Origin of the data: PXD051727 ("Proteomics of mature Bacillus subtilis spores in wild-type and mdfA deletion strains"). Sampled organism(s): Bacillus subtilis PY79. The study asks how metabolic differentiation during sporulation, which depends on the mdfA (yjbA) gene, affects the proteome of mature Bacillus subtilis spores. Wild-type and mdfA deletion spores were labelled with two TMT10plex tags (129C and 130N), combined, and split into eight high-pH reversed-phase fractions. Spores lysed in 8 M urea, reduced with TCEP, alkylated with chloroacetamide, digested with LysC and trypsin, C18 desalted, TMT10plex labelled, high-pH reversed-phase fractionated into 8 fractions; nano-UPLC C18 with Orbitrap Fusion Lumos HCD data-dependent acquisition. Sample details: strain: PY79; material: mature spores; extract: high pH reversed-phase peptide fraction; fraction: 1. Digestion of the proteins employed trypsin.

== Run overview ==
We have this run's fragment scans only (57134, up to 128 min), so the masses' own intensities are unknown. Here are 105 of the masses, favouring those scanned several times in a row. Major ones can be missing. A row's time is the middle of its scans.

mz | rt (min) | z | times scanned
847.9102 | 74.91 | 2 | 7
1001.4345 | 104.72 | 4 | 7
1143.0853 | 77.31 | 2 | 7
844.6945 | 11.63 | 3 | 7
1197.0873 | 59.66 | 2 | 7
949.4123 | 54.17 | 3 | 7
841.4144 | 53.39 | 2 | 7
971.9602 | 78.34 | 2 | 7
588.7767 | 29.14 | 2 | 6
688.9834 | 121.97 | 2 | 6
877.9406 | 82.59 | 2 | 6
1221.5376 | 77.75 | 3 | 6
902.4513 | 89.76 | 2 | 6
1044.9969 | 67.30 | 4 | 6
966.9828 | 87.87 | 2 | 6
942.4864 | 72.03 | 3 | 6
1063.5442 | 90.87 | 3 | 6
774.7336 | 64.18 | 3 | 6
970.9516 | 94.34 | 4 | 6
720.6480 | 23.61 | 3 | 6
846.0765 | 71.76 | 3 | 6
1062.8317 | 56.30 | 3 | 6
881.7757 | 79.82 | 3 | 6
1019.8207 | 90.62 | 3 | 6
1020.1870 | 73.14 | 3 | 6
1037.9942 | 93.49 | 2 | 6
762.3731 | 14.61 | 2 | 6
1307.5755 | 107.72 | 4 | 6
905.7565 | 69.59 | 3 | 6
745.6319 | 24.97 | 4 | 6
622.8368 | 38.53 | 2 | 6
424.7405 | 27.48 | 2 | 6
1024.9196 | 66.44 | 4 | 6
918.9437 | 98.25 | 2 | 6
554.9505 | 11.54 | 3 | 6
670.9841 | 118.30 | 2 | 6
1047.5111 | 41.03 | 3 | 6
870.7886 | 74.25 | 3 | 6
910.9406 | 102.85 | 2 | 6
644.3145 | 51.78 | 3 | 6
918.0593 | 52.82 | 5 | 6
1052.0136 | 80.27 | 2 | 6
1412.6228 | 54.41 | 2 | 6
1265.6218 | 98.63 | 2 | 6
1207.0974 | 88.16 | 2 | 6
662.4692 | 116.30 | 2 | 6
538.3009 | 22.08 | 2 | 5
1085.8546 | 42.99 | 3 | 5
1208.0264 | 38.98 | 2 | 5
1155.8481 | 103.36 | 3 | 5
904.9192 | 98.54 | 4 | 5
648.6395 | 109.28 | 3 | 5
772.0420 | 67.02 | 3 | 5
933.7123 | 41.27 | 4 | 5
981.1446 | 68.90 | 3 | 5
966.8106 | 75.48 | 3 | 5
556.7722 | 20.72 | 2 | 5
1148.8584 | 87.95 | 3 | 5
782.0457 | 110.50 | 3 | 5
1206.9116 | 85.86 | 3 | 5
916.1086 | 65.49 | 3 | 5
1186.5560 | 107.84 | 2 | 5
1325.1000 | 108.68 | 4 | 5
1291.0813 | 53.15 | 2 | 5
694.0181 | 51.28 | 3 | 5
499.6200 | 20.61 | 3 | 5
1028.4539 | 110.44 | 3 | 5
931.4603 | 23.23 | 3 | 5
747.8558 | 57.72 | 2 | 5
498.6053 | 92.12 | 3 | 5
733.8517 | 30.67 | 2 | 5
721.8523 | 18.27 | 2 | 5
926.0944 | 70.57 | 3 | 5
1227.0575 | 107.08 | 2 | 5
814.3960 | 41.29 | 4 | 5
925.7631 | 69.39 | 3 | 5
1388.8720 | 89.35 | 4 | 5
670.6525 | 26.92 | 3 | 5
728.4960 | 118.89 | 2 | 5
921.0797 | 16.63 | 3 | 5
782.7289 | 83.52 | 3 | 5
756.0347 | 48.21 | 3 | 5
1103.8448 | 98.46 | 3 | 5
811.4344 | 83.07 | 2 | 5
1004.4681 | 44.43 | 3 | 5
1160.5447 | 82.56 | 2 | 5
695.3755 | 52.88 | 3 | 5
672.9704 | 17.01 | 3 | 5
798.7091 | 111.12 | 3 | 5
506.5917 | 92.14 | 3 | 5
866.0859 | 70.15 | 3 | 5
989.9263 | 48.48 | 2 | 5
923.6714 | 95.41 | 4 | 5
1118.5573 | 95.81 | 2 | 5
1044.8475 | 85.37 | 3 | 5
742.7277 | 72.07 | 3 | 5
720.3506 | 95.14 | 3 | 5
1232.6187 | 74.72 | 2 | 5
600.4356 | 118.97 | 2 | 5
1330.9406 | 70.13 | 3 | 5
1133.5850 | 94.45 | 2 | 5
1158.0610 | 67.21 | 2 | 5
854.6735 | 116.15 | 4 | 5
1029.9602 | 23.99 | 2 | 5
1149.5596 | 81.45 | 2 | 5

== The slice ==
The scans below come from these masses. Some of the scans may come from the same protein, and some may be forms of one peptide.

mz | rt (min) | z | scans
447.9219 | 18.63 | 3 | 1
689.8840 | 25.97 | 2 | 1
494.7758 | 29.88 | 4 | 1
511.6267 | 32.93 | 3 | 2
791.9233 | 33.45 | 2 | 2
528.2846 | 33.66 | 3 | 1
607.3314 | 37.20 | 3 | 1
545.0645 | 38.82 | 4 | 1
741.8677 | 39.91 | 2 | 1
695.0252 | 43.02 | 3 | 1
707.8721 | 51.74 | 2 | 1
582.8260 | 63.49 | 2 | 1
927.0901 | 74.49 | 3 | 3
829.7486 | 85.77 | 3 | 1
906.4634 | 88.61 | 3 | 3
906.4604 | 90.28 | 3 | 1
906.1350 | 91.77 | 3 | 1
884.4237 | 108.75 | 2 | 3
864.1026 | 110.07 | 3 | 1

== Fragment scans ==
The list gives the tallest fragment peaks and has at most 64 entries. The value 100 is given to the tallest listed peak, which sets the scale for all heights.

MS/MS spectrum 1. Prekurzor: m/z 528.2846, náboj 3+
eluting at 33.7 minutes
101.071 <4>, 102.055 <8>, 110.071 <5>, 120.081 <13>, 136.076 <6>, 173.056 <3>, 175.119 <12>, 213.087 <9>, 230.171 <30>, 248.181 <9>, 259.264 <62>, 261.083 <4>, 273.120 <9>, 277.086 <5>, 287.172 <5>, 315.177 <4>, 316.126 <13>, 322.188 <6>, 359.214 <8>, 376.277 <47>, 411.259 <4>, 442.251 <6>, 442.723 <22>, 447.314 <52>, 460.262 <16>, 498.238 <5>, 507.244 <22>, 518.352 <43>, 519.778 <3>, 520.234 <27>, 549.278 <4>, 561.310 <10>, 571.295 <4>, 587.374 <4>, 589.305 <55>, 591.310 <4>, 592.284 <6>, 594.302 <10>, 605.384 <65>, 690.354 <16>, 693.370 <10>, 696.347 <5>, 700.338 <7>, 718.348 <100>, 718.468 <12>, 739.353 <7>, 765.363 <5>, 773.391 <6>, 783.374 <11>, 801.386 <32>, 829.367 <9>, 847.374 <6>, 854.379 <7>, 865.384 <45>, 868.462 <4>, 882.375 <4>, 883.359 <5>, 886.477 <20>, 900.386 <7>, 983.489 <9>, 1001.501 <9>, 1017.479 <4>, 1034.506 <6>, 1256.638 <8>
Putative peptide: (tmt)-ETEEM(ox)ISAAK(tmt), high
Peak assignments:
imm. E: 102.06
intact tag: 230.17
internal-EM(ox): 277.09
b1: 359.21
y1: 376.28
b2-H2O: 442.25
y2: 447.31
b2: 460.26
y3: 518.35
a3: 561.31
b3-H2O: 571.30
y4-H2O: 587.37
b3: 589.31
y4: 605.38
a4: 690.35
b4-H2O: 700.34
b4: 718.35
y5: 718.47
b5-CH4SO: 801.39
b5-H2O: 847.37
b5: 865.38
b7-CH4SO: 1001.50

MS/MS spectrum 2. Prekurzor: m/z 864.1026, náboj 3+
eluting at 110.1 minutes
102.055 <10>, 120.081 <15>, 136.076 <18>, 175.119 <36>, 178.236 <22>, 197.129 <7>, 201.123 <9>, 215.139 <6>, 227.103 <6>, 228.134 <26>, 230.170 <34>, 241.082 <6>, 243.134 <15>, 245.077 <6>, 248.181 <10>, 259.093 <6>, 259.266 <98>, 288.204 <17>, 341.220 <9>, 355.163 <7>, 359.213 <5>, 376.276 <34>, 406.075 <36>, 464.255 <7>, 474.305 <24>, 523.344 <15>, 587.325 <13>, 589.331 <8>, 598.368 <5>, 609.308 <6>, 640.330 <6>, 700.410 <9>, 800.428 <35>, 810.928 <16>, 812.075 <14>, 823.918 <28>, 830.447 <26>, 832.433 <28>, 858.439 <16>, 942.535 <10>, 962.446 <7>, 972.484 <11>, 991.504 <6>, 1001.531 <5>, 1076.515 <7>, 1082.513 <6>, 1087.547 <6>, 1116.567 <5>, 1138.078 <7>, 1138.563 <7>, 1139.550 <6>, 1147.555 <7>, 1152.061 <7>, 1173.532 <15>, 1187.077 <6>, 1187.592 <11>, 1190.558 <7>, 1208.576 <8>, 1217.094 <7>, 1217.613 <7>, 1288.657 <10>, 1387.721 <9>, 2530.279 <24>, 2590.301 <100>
Putative peptide: (tmt)-EINK(tmt)QLDGC(cam)FEEMVEIR and a sodium ion in place of a proton (+21.982 Da), position not fixed by the fragments, low
Peak assignments:
imm. E: 102.06
imm. F: 120.08
y1: 175.12
intact tag: 230.17
y2: 288.20
b1: 359.21
p-NH3(3+): 858.44
b12(2+): 972.48
b14(2+): 1087.55
b15(2+): 1152.06
p: 2590.30

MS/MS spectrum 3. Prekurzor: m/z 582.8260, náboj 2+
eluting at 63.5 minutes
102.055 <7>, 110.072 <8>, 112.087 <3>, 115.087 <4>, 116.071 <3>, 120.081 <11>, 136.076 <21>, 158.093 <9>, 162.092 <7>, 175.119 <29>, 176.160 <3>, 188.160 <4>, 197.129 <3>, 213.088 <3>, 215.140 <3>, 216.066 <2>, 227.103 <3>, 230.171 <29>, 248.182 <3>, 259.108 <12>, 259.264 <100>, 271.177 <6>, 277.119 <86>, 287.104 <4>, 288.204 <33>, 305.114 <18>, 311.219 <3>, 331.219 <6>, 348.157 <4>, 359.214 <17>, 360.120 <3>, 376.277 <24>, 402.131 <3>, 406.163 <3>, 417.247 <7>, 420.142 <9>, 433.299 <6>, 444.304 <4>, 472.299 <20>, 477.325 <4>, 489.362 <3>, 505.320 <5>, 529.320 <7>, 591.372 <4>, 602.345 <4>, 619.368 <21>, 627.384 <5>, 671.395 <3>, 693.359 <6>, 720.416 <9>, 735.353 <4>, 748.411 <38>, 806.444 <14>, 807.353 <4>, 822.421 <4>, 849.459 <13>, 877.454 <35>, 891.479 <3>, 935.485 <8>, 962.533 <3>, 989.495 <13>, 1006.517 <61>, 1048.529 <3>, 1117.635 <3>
Putative peptide: (tmt)-ELFEELR, high
Peak assignments:
imm. E: 102.06
imm. R-NH3: 112.09
imm. F: 120.08
y1-NH3: 158.09
y1: 175.12
intact tag: 230.17
y2-NH3: 271.18
y2: 288.20
a1: 331.22
b1: 359.21
internal-FEE: 406.16
y3: 417.25
a2: 444.30
b2: 472.30
a3: 591.37
b3: 619.37
y5: 693.36
a4: 720.42
b4: 748.41
y6: 806.44
a5: 849.46
b5: 877.45

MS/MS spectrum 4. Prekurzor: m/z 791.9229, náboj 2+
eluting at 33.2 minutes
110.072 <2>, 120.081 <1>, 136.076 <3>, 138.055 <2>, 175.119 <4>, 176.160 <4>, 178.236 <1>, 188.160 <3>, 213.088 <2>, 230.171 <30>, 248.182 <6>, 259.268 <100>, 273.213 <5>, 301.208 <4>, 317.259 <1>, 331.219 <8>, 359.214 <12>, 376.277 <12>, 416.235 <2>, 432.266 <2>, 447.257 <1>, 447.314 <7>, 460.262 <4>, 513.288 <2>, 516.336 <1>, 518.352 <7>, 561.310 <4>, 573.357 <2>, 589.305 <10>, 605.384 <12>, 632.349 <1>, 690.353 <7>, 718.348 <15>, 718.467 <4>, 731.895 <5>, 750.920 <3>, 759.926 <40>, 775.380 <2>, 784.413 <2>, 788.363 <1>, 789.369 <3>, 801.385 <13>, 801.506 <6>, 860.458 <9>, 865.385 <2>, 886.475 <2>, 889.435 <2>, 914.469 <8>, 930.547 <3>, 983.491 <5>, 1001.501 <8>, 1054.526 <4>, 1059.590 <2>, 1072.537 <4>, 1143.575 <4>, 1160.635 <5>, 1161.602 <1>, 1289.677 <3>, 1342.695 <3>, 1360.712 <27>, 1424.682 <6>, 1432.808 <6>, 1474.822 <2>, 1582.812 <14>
Same neutral mass as scan 1, at another charge and at about the same time. Recurring here: that scan's b3, b4, b5, y1, y2, y3, y4 and y5.
Putative peptide: (tmt)-ETEEM(ox)ISAAK(tmt), high
Peak assignments:
intact tag: 230.17
a1: 331.22
b1: 359.21
y1: 376.28
a2: 432.27
y2: 447.31
b2: 460.26
y3: 518.35
a3: 561.31
b3: 589.31
y4: 605.38
a4: 690.35
b4: 718.35
y5: 718.47
p-CH4SO(2+): 759.93
b5-CH4SO: 801.39
y6-CH4SO: 801.51
b5: 865.39
b6-CH4SO: 914.47
y7-CH4SO: 930.55
b7-CH4SO: 1001.50
y8-CH4SO: 1059.59
b8-CH4SO: 1072.54
b9-CH4SO: 1143.58
y9-CH4SO: 1160.64

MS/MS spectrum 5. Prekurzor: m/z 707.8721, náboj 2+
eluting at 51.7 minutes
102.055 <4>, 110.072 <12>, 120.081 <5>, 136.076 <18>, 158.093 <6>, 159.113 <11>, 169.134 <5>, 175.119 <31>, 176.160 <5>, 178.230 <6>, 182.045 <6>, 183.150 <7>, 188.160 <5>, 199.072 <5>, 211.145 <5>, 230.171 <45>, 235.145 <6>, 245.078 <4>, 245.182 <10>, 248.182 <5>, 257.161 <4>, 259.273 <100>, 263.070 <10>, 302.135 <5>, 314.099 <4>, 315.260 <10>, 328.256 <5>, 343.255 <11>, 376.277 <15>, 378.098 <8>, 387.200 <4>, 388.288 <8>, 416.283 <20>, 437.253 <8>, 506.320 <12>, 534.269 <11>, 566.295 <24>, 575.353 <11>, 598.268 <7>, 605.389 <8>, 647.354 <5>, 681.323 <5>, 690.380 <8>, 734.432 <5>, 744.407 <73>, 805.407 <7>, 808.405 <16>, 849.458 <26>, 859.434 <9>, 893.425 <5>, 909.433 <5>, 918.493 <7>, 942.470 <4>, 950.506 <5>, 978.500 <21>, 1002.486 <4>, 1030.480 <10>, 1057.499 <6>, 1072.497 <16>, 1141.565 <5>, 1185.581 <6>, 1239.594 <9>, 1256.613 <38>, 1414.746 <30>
Putative peptide: (tmt)-IYVEDEYVR, high
Peak assignments:
imm. E: 102.06
imm. Y: 136.08
y1-NH3: 158.09
y1: 175.12
intact tag: 230.17
y2-NH3: 257.16
a1: 315.26
b1: 343.26
y3: 437.25
b2: 506.32
y4: 566.30
b3: 605.39
y5: 681.32
b4: 734.43
b5: 849.46
y7: 909.43
a6: 950.51
b6: 978.50
y8: 1072.50
b7: 1141.57
p: 1414.75

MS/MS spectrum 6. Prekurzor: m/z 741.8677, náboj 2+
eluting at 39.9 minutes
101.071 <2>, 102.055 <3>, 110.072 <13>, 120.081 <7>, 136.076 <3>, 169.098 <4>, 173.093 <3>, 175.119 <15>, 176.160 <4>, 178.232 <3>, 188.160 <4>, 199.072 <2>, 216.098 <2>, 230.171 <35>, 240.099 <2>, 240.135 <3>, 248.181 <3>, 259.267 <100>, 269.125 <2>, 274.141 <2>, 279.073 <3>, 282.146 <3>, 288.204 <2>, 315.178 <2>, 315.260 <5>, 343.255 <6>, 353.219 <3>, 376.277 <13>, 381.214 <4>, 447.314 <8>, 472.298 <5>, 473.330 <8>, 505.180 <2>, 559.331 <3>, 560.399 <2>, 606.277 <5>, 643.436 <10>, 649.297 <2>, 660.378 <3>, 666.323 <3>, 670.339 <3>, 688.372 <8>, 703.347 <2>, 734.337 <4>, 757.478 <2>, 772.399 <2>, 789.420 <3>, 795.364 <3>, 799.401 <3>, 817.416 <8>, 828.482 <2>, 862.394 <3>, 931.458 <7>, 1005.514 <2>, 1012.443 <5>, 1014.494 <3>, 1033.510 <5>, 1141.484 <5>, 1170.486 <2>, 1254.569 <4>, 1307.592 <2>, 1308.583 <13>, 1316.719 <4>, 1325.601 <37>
Putative peptide: (tmt)-LESEENTFER, high
Peak assignments:
imm. E: 102.06
imm. F: 120.08
y1: 175.12
intact tag: 230.17
a1: 315.26
b1: 343.26
b2: 472.30
b3: 559.33
y5-NH3: 649.30
a4: 660.38
y5: 666.32
b4: 688.37
a5: 789.42
y6: 795.36
b5-H2O: 799.40
b5: 817.42
b6: 931.46
b7-H2O: 1014.49

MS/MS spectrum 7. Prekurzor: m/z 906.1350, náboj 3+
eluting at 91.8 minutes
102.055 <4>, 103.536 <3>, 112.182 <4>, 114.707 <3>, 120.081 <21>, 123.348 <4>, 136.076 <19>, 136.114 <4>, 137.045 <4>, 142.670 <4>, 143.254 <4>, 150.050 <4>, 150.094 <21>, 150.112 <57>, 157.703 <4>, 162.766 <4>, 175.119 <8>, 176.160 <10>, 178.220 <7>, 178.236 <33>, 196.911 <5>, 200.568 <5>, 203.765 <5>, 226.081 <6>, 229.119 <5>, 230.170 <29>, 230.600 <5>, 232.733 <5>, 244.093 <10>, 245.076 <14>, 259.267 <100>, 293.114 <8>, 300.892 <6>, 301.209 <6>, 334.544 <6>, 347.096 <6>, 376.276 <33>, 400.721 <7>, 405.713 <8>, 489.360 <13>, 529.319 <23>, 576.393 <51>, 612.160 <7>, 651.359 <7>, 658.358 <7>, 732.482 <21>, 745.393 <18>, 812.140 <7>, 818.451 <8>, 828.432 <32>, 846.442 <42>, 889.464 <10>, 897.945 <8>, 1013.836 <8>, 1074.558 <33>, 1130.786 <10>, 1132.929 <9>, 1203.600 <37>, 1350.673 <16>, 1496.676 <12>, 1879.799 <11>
Putative peptide: (tmt)-AIDESTIDEFVYENEGVSLK(tmt), high
Peak assignments:
imm. E: 102.06
imm. F: 120.08
imm. Y: 136.08
internal-EN-H2O: 226.08
internal-ID: 229.12
intact tag: 230.17
internal-EN: 244.09
internal-DE: 245.08
internal-YE: 293.11
b1: 301.21
y1: 376.28
y2: 489.36
b3: 529.32
y3: 576.39
b4: 658.36
y5: 732.48
b5: 745.39
a6: 818.45
b6-H2O: 828.43
b6: 846.44
b8: 1074.56
b9: 1203.60
b10: 1350.67

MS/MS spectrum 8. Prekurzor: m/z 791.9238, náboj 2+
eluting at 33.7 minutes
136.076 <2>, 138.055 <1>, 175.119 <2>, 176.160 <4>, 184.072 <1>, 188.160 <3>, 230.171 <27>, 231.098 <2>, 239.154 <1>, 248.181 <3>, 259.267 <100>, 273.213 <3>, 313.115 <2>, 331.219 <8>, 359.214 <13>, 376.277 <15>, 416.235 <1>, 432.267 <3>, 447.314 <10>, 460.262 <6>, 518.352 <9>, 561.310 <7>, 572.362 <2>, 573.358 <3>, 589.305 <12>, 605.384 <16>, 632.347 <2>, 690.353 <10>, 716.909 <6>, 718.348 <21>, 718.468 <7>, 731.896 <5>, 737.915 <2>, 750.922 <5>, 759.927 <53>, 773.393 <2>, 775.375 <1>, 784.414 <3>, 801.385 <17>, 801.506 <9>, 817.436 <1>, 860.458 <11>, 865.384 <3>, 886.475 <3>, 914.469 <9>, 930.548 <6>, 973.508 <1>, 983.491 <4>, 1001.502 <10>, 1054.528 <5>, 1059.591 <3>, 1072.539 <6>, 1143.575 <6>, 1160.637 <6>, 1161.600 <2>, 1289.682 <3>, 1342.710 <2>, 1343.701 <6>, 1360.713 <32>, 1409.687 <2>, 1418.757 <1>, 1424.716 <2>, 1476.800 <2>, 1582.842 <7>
Same neutral mass as scan 1, in a different charge state and at about the same time. The peaks in common include scan 1's b3, b4, b5, y1, y2, y3, y4 and y5.
Putative peptide: (tmt)-ETEEM(ox)ISAAK(tmt), high
Peak assignments:
intact tag: 230.17
a1: 331.22
b1: 359.21
y1: 376.28
a2: 432.27
y2: 447.31
b2: 460.26
y3: 518.35
a3: 561.31
b3: 589.31
y4: 605.38
a4: 690.35
b4: 718.35
y5: 718.47
p-CH4SO(2+): 759.93
b5-CH4SO: 801.39
y6-CH4SO: 801.51
b5: 865.38
b6-CH4SO: 914.47
y7-CH4SO: 930.55
b7-CH4SO: 1001.50
y8-CH4SO: 1059.59
b8-CH4SO: 1072.54
b9-CH4SO: 1143.58
y9-CH4SO: 1160.64
p: 1582.84

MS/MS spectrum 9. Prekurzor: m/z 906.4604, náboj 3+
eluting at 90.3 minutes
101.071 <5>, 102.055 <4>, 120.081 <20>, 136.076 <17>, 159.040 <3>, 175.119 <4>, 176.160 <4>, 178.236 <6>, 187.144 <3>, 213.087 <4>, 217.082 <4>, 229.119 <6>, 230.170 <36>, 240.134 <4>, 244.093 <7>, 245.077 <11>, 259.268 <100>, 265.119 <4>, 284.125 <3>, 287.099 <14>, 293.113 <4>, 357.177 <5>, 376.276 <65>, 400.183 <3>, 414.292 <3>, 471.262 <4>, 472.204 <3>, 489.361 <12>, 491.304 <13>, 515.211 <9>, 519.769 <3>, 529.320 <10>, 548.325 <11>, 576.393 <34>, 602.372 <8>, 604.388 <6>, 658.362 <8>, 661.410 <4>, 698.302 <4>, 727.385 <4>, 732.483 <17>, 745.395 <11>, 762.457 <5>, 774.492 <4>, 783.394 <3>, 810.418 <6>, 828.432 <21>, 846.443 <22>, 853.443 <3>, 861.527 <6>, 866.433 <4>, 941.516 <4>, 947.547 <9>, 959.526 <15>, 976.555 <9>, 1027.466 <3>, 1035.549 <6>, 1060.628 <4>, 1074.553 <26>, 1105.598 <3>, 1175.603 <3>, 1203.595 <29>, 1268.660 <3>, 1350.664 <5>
Relative to scan 7, the neutral mass is about 0.98 Da heavier. Recurring here: that scan's b6, b8, b9, b10, y1, y2, y3 and y5.
Putative peptide: (tmt)-AIDESTIDEFVYEN(deam)EGVSLK(tmt), high
Peak assignments:
imm. E: 102.06
imm. F: 120.08
imm. Y: 136.08
internal-ES: 217.08
internal-ID: 229.12
intact tag: 230.17
internal-DE: 245.08
internal-YE-CO: 265.12
internal-YE: 293.11
y1: 376.28
b2: 414.29
y2: 489.36
b3: 529.32
y3: 576.39
b4: 658.36
b5-H2O: 727.39
y5: 732.48
b5: 745.40
b6-H2O: 828.43
b6: 846.44
y6: 861.53
b7-H2O: 941.52
b7: 959.53
y7: 976.56
b8: 1074.55
y8: 1105.60
a9: 1175.60
b9: 1203.60
y9: 1268.66
b10: 1350.66

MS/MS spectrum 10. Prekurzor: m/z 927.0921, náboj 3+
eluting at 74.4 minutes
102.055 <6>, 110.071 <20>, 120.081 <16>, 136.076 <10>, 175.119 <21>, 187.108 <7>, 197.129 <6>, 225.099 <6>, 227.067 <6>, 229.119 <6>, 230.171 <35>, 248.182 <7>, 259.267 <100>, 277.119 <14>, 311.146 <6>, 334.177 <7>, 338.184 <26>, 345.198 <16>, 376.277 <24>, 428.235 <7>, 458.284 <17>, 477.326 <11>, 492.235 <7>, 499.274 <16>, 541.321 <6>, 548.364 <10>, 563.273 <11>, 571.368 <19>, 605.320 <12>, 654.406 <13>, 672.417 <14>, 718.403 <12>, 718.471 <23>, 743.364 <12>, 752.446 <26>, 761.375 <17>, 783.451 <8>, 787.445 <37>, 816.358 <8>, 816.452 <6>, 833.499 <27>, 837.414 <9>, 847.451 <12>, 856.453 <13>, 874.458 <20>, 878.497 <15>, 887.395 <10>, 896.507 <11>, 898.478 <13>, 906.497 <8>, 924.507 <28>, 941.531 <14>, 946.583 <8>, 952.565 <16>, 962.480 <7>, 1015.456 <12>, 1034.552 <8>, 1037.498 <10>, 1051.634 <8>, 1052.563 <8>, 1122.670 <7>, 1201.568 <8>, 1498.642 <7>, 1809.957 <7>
Putative peptide: (tmt)-M(ox)DLIEDQDTEDTIQAYAEDYR, fairly high
Peak assignments:
imm. E: 102.06
imm. Y: 136.08
y1: 175.12
intact tag: 230.17
y2: 338.18
b2-CH4SO: 428.24
b2: 492.24
b3-CH4SO: 541.32
b3: 605.32
b4-CH4SO: 654.41
b4: 718.40
b5-CH4SO: 783.45
y6: 816.36
b5: 847.45
y7: 887.40
b6-CH4SO: 898.48
b6: 962.48
y8: 1015.46

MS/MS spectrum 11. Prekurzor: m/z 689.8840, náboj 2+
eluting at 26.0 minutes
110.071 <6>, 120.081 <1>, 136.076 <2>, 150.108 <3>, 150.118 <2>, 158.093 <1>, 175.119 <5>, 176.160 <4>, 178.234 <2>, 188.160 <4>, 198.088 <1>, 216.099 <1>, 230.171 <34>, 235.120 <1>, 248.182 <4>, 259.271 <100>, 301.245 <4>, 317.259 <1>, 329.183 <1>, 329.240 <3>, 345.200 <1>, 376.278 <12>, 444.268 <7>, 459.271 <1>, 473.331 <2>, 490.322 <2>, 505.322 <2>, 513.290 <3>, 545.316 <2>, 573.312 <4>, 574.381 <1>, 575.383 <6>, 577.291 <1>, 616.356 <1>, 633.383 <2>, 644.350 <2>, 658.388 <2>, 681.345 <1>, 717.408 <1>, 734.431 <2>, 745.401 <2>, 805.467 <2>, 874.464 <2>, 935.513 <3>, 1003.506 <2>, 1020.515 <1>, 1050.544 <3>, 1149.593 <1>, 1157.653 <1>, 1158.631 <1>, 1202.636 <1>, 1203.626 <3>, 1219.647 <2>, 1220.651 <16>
Putative peptide: (tmt)-VDEATQEK(tmt) via the M+1 peak, high
Peak assignments:
intact tag: 230.17
a1: 301.25
b1: 329.24
y1: 376.28
b2: 444.27
y2: 505.32
a3: 545.32
b3: 573.31
y3-NH3: 616.36
y3: 633.38
b4: 644.35
y4-NH3: 717.41
y4: 734.43
b5: 745.40
y5: 805.47

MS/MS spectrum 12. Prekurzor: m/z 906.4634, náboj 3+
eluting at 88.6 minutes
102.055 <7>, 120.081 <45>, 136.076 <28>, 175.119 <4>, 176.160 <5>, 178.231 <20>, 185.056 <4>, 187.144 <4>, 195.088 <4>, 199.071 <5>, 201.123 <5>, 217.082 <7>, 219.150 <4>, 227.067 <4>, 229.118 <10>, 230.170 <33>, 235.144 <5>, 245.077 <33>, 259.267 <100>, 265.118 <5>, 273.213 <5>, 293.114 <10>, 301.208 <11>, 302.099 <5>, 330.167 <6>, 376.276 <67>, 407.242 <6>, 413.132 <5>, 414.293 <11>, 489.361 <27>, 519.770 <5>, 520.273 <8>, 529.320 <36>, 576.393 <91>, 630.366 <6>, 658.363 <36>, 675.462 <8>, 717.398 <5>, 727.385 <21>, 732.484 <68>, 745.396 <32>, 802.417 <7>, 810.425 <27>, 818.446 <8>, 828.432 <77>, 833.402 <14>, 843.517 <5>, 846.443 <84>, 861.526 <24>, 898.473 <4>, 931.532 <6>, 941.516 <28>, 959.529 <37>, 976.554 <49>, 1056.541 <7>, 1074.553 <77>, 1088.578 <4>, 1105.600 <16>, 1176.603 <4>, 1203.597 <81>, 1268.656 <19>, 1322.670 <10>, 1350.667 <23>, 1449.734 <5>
The same precursor as scan 9, but 2 min earlier. The peaks in common include that scan's y1, y2, y3, y5, y6, y7, y8 and y9.
Putative peptide: (tmt)-AIDESTIDEFVYEN(deam)EGVSLK(tmt), high
Peak assignments:
imm. E: 102.06
imm. F: 120.08
imm. Y: 136.08
internal-ES-H2O: 199.07
internal-SL: 201.12
internal-ES: 217.08
internal-DE-H2O: 227.07
internal-ID: 229.12
intact tag: 230.17
internal-DE: 245.08
internal-YE-CO: 265.12
a1: 273.21
internal-YE: 293.11
b1: 301.21
internal-N(deam)EG: 302.10
internal-TID: 330.17
y1: 376.28
b2: 414.29
y2: 489.36
b3: 529.32
y3: 576.39
a4: 630.37
b4: 658.36
y4: 675.46
a5: 717.40
b5-H2O: 727.39
y5: 732.48
b5: 745.40
a6: 818.45
b6-H2O: 828.43
y6-H2O: 843.52
b6: 846.44
y6: 861.53
a7: 931.53
b7-H2O: 941.52
b7: 959.53
y7: 976.55
b8-H2O: 1056.54
b8: 1074.55
y8-NH3: 1088.58
y8: 1105.60
b9: 1203.60
y9: 1268.66
a10: 1322.67
b10: 1350.67
b11: 1449.73

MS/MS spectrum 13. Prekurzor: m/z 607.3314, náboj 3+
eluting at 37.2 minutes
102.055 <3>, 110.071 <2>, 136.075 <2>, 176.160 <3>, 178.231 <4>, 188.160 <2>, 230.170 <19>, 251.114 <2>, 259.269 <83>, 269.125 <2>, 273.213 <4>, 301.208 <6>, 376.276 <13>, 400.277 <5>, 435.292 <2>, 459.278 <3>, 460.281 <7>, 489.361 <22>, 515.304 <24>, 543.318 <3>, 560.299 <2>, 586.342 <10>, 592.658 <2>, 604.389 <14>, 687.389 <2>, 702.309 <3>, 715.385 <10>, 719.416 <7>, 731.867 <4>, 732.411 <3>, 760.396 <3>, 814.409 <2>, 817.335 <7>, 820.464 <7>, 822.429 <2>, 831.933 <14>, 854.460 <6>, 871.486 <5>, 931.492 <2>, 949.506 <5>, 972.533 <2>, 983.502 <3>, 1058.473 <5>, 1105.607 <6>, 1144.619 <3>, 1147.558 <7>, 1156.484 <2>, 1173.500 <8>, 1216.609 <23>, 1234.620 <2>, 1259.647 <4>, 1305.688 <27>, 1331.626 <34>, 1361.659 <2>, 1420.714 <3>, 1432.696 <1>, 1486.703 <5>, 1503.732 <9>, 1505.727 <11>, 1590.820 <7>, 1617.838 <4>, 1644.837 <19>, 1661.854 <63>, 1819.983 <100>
Putative peptide: (tmt)-AVDAERETDDLK(tmt), high
Peak assignments:
imm. E: 102.06
intact tag: 230.17
a1: 273.21
b1: 301.21
y1: 376.28
b2: 400.28
y2: 489.36
b3: 515.30
b4: 586.34
y3: 604.39
a5: 687.39
b5: 715.39
y4: 719.42
y11(2+): 760.40
y5: 820.46
b6-NH3: 854.46
b6: 871.49
y6-H2O: 931.49
y6: 949.51
b7-NH3: 983.50
y7: 1105.61
b9: 1216.61
y9: 1305.69
b10: 1331.63
y10: 1420.71
p: 1819.98

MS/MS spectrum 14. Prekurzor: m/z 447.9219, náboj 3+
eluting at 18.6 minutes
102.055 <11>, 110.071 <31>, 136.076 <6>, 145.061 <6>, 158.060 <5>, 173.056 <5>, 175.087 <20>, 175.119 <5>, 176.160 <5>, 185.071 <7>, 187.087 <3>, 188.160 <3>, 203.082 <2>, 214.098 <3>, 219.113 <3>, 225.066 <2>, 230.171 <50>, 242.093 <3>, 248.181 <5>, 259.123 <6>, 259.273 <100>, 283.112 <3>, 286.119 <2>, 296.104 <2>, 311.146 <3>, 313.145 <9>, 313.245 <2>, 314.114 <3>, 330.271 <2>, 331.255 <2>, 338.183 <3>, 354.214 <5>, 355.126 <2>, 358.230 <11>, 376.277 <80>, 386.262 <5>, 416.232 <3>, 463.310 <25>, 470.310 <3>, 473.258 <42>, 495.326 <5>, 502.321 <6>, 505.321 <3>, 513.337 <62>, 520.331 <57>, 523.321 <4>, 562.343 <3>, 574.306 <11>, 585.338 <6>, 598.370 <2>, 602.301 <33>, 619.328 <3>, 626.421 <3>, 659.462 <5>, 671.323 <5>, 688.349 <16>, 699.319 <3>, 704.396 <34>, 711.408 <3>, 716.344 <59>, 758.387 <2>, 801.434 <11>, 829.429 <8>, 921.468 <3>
Putative peptide: (tmt)-QDENLHK(tmt), high
Peak assignments:
imm. E: 102.06
imm. H: 110.07
intact tag: 230.17
b1: 358.23
y1: 376.28
b2: 473.26
y2-H2O: 495.33
y2: 513.34
a3: 574.31
b3: 602.30
y3: 626.42
a4: 688.35
b4-NH3: 699.32
b4: 716.34
a5: 801.43
b5: 829.43

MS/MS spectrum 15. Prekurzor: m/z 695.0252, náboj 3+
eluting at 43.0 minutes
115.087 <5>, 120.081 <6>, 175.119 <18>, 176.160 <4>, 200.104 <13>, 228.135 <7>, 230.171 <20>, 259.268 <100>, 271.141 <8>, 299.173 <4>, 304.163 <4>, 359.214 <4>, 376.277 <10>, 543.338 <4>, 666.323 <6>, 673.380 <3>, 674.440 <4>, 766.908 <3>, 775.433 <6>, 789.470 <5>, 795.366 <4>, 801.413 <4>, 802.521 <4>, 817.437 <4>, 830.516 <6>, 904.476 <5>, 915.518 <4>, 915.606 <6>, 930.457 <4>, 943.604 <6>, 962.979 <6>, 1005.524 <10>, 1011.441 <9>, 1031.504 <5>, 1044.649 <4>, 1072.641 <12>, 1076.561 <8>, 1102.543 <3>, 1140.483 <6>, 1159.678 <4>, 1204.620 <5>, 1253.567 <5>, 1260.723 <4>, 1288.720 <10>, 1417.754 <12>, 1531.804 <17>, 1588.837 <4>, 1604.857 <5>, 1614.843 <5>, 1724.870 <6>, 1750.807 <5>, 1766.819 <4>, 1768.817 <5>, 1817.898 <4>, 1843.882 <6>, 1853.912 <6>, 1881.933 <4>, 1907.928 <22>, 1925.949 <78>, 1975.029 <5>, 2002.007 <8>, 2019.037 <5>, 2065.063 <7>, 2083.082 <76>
Relative to scan 6, the neutral mass is about 600.33 Da heavier. The peaks in common include scan 6's y1, y5 and y6. Shifted by that mass: scan 6's b1 to 943.60 (b4 here), b2 to 1072.64 (b5 here), b3 to 1159.68 (b6 here), b4 to 1288.72 (b7 here), b5 to 1417.75 (b8 here).
Putative peptide: (tmt)-ENK(tmt)LESEENTFER, high
Peak assignments:
imm. F: 120.08
y1: 175.12
intact tag: 230.17
y2: 304.16
b1: 359.21
y5: 666.32
y6: 795.37
a3: 802.52
b3: 830.52
a4: 915.61
b4: 943.60
y8: 1011.44
a5: 1044.65
b5: 1072.64
y9: 1140.48
b6: 1159.68
y10: 1253.57
a7: 1260.72
b7: 1288.72
b8: 1417.75
b9: 1531.80
b10-H2O: 1614.84
y12: 1724.87
p: 2083.08

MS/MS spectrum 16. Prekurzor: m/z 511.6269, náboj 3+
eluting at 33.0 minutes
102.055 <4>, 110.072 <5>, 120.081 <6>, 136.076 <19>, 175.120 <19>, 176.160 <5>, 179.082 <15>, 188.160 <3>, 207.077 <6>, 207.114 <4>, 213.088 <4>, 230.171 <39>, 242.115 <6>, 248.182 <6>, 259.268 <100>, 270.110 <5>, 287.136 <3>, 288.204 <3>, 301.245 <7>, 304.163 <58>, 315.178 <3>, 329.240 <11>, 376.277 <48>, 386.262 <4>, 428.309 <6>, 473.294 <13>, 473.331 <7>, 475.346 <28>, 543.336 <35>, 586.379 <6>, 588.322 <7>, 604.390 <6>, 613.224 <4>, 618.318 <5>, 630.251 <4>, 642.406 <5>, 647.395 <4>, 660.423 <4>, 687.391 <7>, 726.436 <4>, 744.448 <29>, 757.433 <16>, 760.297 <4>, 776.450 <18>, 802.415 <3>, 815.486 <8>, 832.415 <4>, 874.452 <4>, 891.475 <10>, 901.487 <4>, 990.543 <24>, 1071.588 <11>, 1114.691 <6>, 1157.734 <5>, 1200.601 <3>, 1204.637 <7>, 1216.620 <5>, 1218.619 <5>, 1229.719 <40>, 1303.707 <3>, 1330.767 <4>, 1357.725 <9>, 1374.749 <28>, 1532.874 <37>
Putative peptide: (tmt)-VVDVN(deam)K(tmt)DER, high
Peak assignments:
imm. E: 102.06
y1: 175.12
intact tag: 230.17
y2-NH3: 287.14
a1: 301.25
y2: 304.16
b1: 329.24
b2: 428.31
b3: 543.34
internal-N(deam)K(tmt)D: 588.32
b4: 642.41
internal-DVN(deam)K(tmt): 687.39
b5: 757.43
y4: 776.45
y5-NH3: 874.45
y5: 891.48
y6: 990.54
b6: 1114.69
y8: 1204.64
b7: 1229.72
p: 1532.87

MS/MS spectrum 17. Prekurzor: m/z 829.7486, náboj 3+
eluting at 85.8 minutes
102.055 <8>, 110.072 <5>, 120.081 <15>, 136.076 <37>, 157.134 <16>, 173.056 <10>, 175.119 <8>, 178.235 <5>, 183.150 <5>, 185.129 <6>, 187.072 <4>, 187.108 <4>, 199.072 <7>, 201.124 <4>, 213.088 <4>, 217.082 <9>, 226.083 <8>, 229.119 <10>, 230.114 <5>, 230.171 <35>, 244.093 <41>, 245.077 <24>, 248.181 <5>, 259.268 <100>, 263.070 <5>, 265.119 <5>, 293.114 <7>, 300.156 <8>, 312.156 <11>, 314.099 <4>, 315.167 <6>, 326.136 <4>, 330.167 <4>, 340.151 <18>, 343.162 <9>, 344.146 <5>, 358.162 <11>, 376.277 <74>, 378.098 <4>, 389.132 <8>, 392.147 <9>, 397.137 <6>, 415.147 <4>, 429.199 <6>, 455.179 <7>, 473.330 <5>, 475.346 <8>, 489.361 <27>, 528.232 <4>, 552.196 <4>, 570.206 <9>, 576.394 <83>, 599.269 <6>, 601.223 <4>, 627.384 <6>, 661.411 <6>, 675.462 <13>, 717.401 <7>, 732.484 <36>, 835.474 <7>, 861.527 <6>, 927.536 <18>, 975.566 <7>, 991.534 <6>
Against scan 7, this peptide measures about 229.16 Da lighter. Recurring here: that scan's y1, y2, y3 and y5. Moved by the same mass: that scan's b3 to 300.16, b4 to 429.20.
Putative peptide: AIDESTIDEFVYENEGVSLK(tmt), high
Peak assignments:
imm. E: 102.06
imm. F: 120.08
imm. Y: 136.08
a2: 157.13
b2: 185.13
intact tag: 230.17
b3: 300.16
internal-TID-H2O: 312.16
internal-TID: 330.17
internal-IDE-H2O: 340.15
internal-IDE: 358.16
y1: 376.28
internal-DEF: 392.15
b4: 429.20
y2: 489.36
y3: 576.39
b6-H2O: 599.27
y4: 675.46
y5: 732.48
y6: 861.53
y7: 975.57

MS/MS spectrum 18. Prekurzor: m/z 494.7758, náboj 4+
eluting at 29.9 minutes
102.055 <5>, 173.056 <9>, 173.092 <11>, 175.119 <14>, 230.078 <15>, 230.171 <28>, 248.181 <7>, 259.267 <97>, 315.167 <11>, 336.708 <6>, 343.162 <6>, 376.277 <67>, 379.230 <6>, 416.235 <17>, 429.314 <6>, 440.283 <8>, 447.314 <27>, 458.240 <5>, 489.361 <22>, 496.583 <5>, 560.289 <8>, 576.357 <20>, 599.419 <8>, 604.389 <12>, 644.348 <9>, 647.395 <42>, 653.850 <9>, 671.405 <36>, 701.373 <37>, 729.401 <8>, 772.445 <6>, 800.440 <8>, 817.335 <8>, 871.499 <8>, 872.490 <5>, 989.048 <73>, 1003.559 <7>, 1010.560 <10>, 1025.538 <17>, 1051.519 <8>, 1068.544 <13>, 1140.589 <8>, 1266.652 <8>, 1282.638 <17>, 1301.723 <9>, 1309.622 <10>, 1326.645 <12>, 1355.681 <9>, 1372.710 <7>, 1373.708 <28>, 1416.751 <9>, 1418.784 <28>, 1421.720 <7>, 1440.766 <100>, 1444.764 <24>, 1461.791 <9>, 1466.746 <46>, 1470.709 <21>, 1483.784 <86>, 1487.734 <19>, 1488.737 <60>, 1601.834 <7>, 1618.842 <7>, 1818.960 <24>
Against scan 13, the neutral mass is about 156.10 Da heavier. Recurring here: scan 13's y1, y2 and y3. Moved by the same mass: that scan's b3 to 671.41 (b4 here), b9 to 1372.71 (b10 here), b10 to 1487.73 (b11 here).
Putative peptide: (tmt)-RAVDAERETDDLK(tmt), fairly high
Peak assignments:
imm. E: 102.06
intact tag: 230.17
y1: 376.28
a2: 429.31
b2-NH3: 440.28
b10(3+): 458.24
y2: 489.36
b11(3+): 496.58
y3: 604.39
y9-H2O(2+): 644.35
b4: 671.41
b7-NH3: 1010.56
b10-NH3: 1355.68
b10: 1372.71
b11-NH3: 1470.71
b11: 1487.73

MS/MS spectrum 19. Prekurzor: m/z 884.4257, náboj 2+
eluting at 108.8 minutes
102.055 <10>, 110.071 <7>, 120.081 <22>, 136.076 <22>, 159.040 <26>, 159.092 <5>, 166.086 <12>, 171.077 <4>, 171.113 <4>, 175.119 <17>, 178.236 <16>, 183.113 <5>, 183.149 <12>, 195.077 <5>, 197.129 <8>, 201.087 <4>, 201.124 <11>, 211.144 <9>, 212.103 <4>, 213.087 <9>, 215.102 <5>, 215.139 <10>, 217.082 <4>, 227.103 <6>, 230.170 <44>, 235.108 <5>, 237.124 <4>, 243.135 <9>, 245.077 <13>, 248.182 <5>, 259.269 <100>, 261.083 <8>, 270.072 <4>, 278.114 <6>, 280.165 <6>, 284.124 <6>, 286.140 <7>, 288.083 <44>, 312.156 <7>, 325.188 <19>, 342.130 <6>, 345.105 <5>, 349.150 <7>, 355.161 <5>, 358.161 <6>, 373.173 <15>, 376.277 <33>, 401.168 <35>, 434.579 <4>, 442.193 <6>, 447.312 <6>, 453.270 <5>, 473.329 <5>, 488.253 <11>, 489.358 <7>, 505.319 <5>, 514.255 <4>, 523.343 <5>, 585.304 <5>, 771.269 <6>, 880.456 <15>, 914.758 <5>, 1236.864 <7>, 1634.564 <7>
Putative peptide: unknown

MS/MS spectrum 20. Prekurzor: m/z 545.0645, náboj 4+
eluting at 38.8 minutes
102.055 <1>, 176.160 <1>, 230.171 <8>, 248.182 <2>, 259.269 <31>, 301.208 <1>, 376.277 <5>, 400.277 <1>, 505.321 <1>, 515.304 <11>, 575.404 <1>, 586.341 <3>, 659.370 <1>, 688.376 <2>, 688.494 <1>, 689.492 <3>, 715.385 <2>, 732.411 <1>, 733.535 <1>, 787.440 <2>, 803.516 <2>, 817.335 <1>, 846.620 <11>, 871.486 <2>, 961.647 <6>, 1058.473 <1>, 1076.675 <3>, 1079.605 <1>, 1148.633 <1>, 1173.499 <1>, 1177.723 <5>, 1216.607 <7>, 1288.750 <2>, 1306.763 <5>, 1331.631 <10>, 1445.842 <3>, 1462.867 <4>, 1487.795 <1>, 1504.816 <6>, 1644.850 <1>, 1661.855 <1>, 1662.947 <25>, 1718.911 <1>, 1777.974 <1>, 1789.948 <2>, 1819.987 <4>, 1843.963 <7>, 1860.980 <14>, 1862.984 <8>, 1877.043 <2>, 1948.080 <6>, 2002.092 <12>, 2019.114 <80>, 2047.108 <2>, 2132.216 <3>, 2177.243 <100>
Against scan 13, the neutral mass is about 357.26 Da heavier. Shared peaks include scan 13's b2, b3, b4, b5, b6, b9, b10 and y1. Shifted by that mass: that scan's y2 to 846.62 (y3 here), y3 to 961.65 (y4 here), y4 to 1076.68 (y5 here), y5 to 1177.72 (y6 here), y6 to 1306.76 (y7 here).
Putative peptide: (tmt)-AVDAERETDDLK(tmt)K(tmt), high
Peak assignments:
imm. E: 102.06
intact tag: 230.17
b1: 301.21
y1: 376.28
b2: 400.28
b3: 515.30
b4: 586.34
b5: 715.39
y2: 733.54
y3: 846.62
b6: 871.49
y4: 961.65
y5: 1076.68
y6: 1177.72
b9: 1216.61
y7-H2O: 1288.75
y7: 1306.76
b10: 1331.63
y8-NH3: 1445.84
y8: 1462.87
y10: 1662.95
y11: 1777.97
y12: 1877.04
p: 2177.24

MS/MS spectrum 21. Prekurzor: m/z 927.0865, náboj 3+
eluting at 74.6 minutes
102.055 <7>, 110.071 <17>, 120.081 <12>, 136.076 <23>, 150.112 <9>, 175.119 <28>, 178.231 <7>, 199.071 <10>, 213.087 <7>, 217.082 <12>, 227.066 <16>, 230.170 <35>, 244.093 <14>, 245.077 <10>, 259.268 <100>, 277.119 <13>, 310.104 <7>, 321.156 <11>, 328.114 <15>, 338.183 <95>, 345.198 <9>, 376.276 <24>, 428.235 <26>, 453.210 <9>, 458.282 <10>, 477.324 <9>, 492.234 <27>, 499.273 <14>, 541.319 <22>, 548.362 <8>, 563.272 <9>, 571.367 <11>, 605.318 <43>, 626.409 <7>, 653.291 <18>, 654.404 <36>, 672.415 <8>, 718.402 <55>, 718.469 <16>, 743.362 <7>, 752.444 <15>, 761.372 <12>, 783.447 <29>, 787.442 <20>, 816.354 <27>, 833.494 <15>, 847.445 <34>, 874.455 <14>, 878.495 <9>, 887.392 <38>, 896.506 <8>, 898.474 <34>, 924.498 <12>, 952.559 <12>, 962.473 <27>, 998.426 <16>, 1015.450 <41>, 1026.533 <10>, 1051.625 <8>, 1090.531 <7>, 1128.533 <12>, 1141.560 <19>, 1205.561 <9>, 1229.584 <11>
The same precursor as scan 10 and at about the same time. The peaks in common include scan 10's b4, b5, b6, y1, y2, y6, y7 and y8.
Putative peptide: (tmt)-M(ox)DLIEDQDTEDTIQAYAEDYR, high
Peak assignments:
imm. E: 102.06
imm. Y: 136.08
y1: 175.12
internal-DT-H2O: 199.07
internal-DT: 217.08
internal-ED-H2O: 227.07
intact tag: 230.17
internal-DQ: 244.09
internal-ED: 245.08
y2-NH3: 321.16
y2: 338.18
b2-CH4SO: 428.24
y3: 453.21
b2: 492.23
b3-CH4SO: 541.32
b3: 605.32
y5: 653.29
b4-CH4SO: 654.40
b4: 718.40
b5-CH4SO: 783.45
y6: 816.35
b5: 847.45
y7: 887.39
b6-CH4SO: 898.47
b6: 962.47
y8-NH3: 998.43
y8: 1015.45
b7-CH4SO: 1026.53
b7: 1090.53
y9: 1128.53
b8-CH4SO: 1141.56
b8: 1205.56
y10: 1229.58

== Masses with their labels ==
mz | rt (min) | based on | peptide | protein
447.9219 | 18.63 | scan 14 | (tmt)-QDENLHK(tmt) | accB
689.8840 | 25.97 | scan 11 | (tmt)-VDEATQEK(tmt) via the M+1 peak | rnr
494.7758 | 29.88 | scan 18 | (tmt)-RAVDAERETDDLK(tmt) | rnr
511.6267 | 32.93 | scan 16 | (tmt)-VVDVN(deam)K(tmt)DER | rnr
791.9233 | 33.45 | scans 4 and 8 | (tmt)-ETEEM(ox)ISAAK(tmt) | iolU
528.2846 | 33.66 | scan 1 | (tmt)-ETEEM(ox)ISAAK(tmt) | iolU
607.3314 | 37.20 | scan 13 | (tmt)-AVDAERETDDLK(tmt) | rnr
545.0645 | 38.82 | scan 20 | (tmt)-AVDAERETDDLK(tmt)K(tmt) | rnr
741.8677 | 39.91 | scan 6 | (tmt)-LESEENTFER | iolU
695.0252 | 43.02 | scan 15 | (tmt)-ENK(tmt)LESEENTFER | iolU
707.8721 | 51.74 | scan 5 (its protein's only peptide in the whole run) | (tmt)-IYVEDEYVR | ilvE (rests on one peptide)
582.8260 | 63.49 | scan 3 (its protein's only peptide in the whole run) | (tmt)-ELFEELR | yezG (rests on one peptide)
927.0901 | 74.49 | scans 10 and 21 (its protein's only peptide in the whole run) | (tmt)-M(ox)DLIEDQDTEDTIQAYAEDYR | rsgA (rests on one peptide)
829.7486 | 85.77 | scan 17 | AIDESTIDEFVYENEGVSLK(tmt) | accB
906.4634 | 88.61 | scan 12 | (tmt)-AIDESTIDEFVYEN(deam)EGVSLK(tmt) | accB
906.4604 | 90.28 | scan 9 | (tmt)-AIDESTIDEFVYEN(deam)EGVSLK(tmt) | accB
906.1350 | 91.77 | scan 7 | (tmt)-AIDESTIDEFVYENEGVSLK(tmt) | accB
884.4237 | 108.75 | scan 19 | no label | -
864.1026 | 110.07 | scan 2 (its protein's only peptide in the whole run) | (tmt)-EINK(tmt)QLDGC(cam)FEEMVEIR with a sodium ion in place of a proton (+21.982 Da); the site is not settled (only a guess) | yhaA, if the peptide is right (rests on one peptide)

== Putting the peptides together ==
- Scans 1, 4, 6, 8 and 15: 3 peptides of scyllo-inositol 2-dehydrogenase (NADP(+)) IolU (iolU, O05265). These scans cover residues 102-111 and 292-304 of its 328 residues.
- Scans 7, 9, 12, 14 and 17: 2 peptides of Biotin carboxyl carrier protein of acetyl-CoA carboxylase (accB, P49786). These scans cover residues 13-32 and 77-83 of its 159 residues.
- Scans 11, 13, 16, 18 and 20: 5 peptides of Ribonuclease R (rnr, O32231). These scans cover residues 581-588, 606-619 and 693-701 of its 779 residues.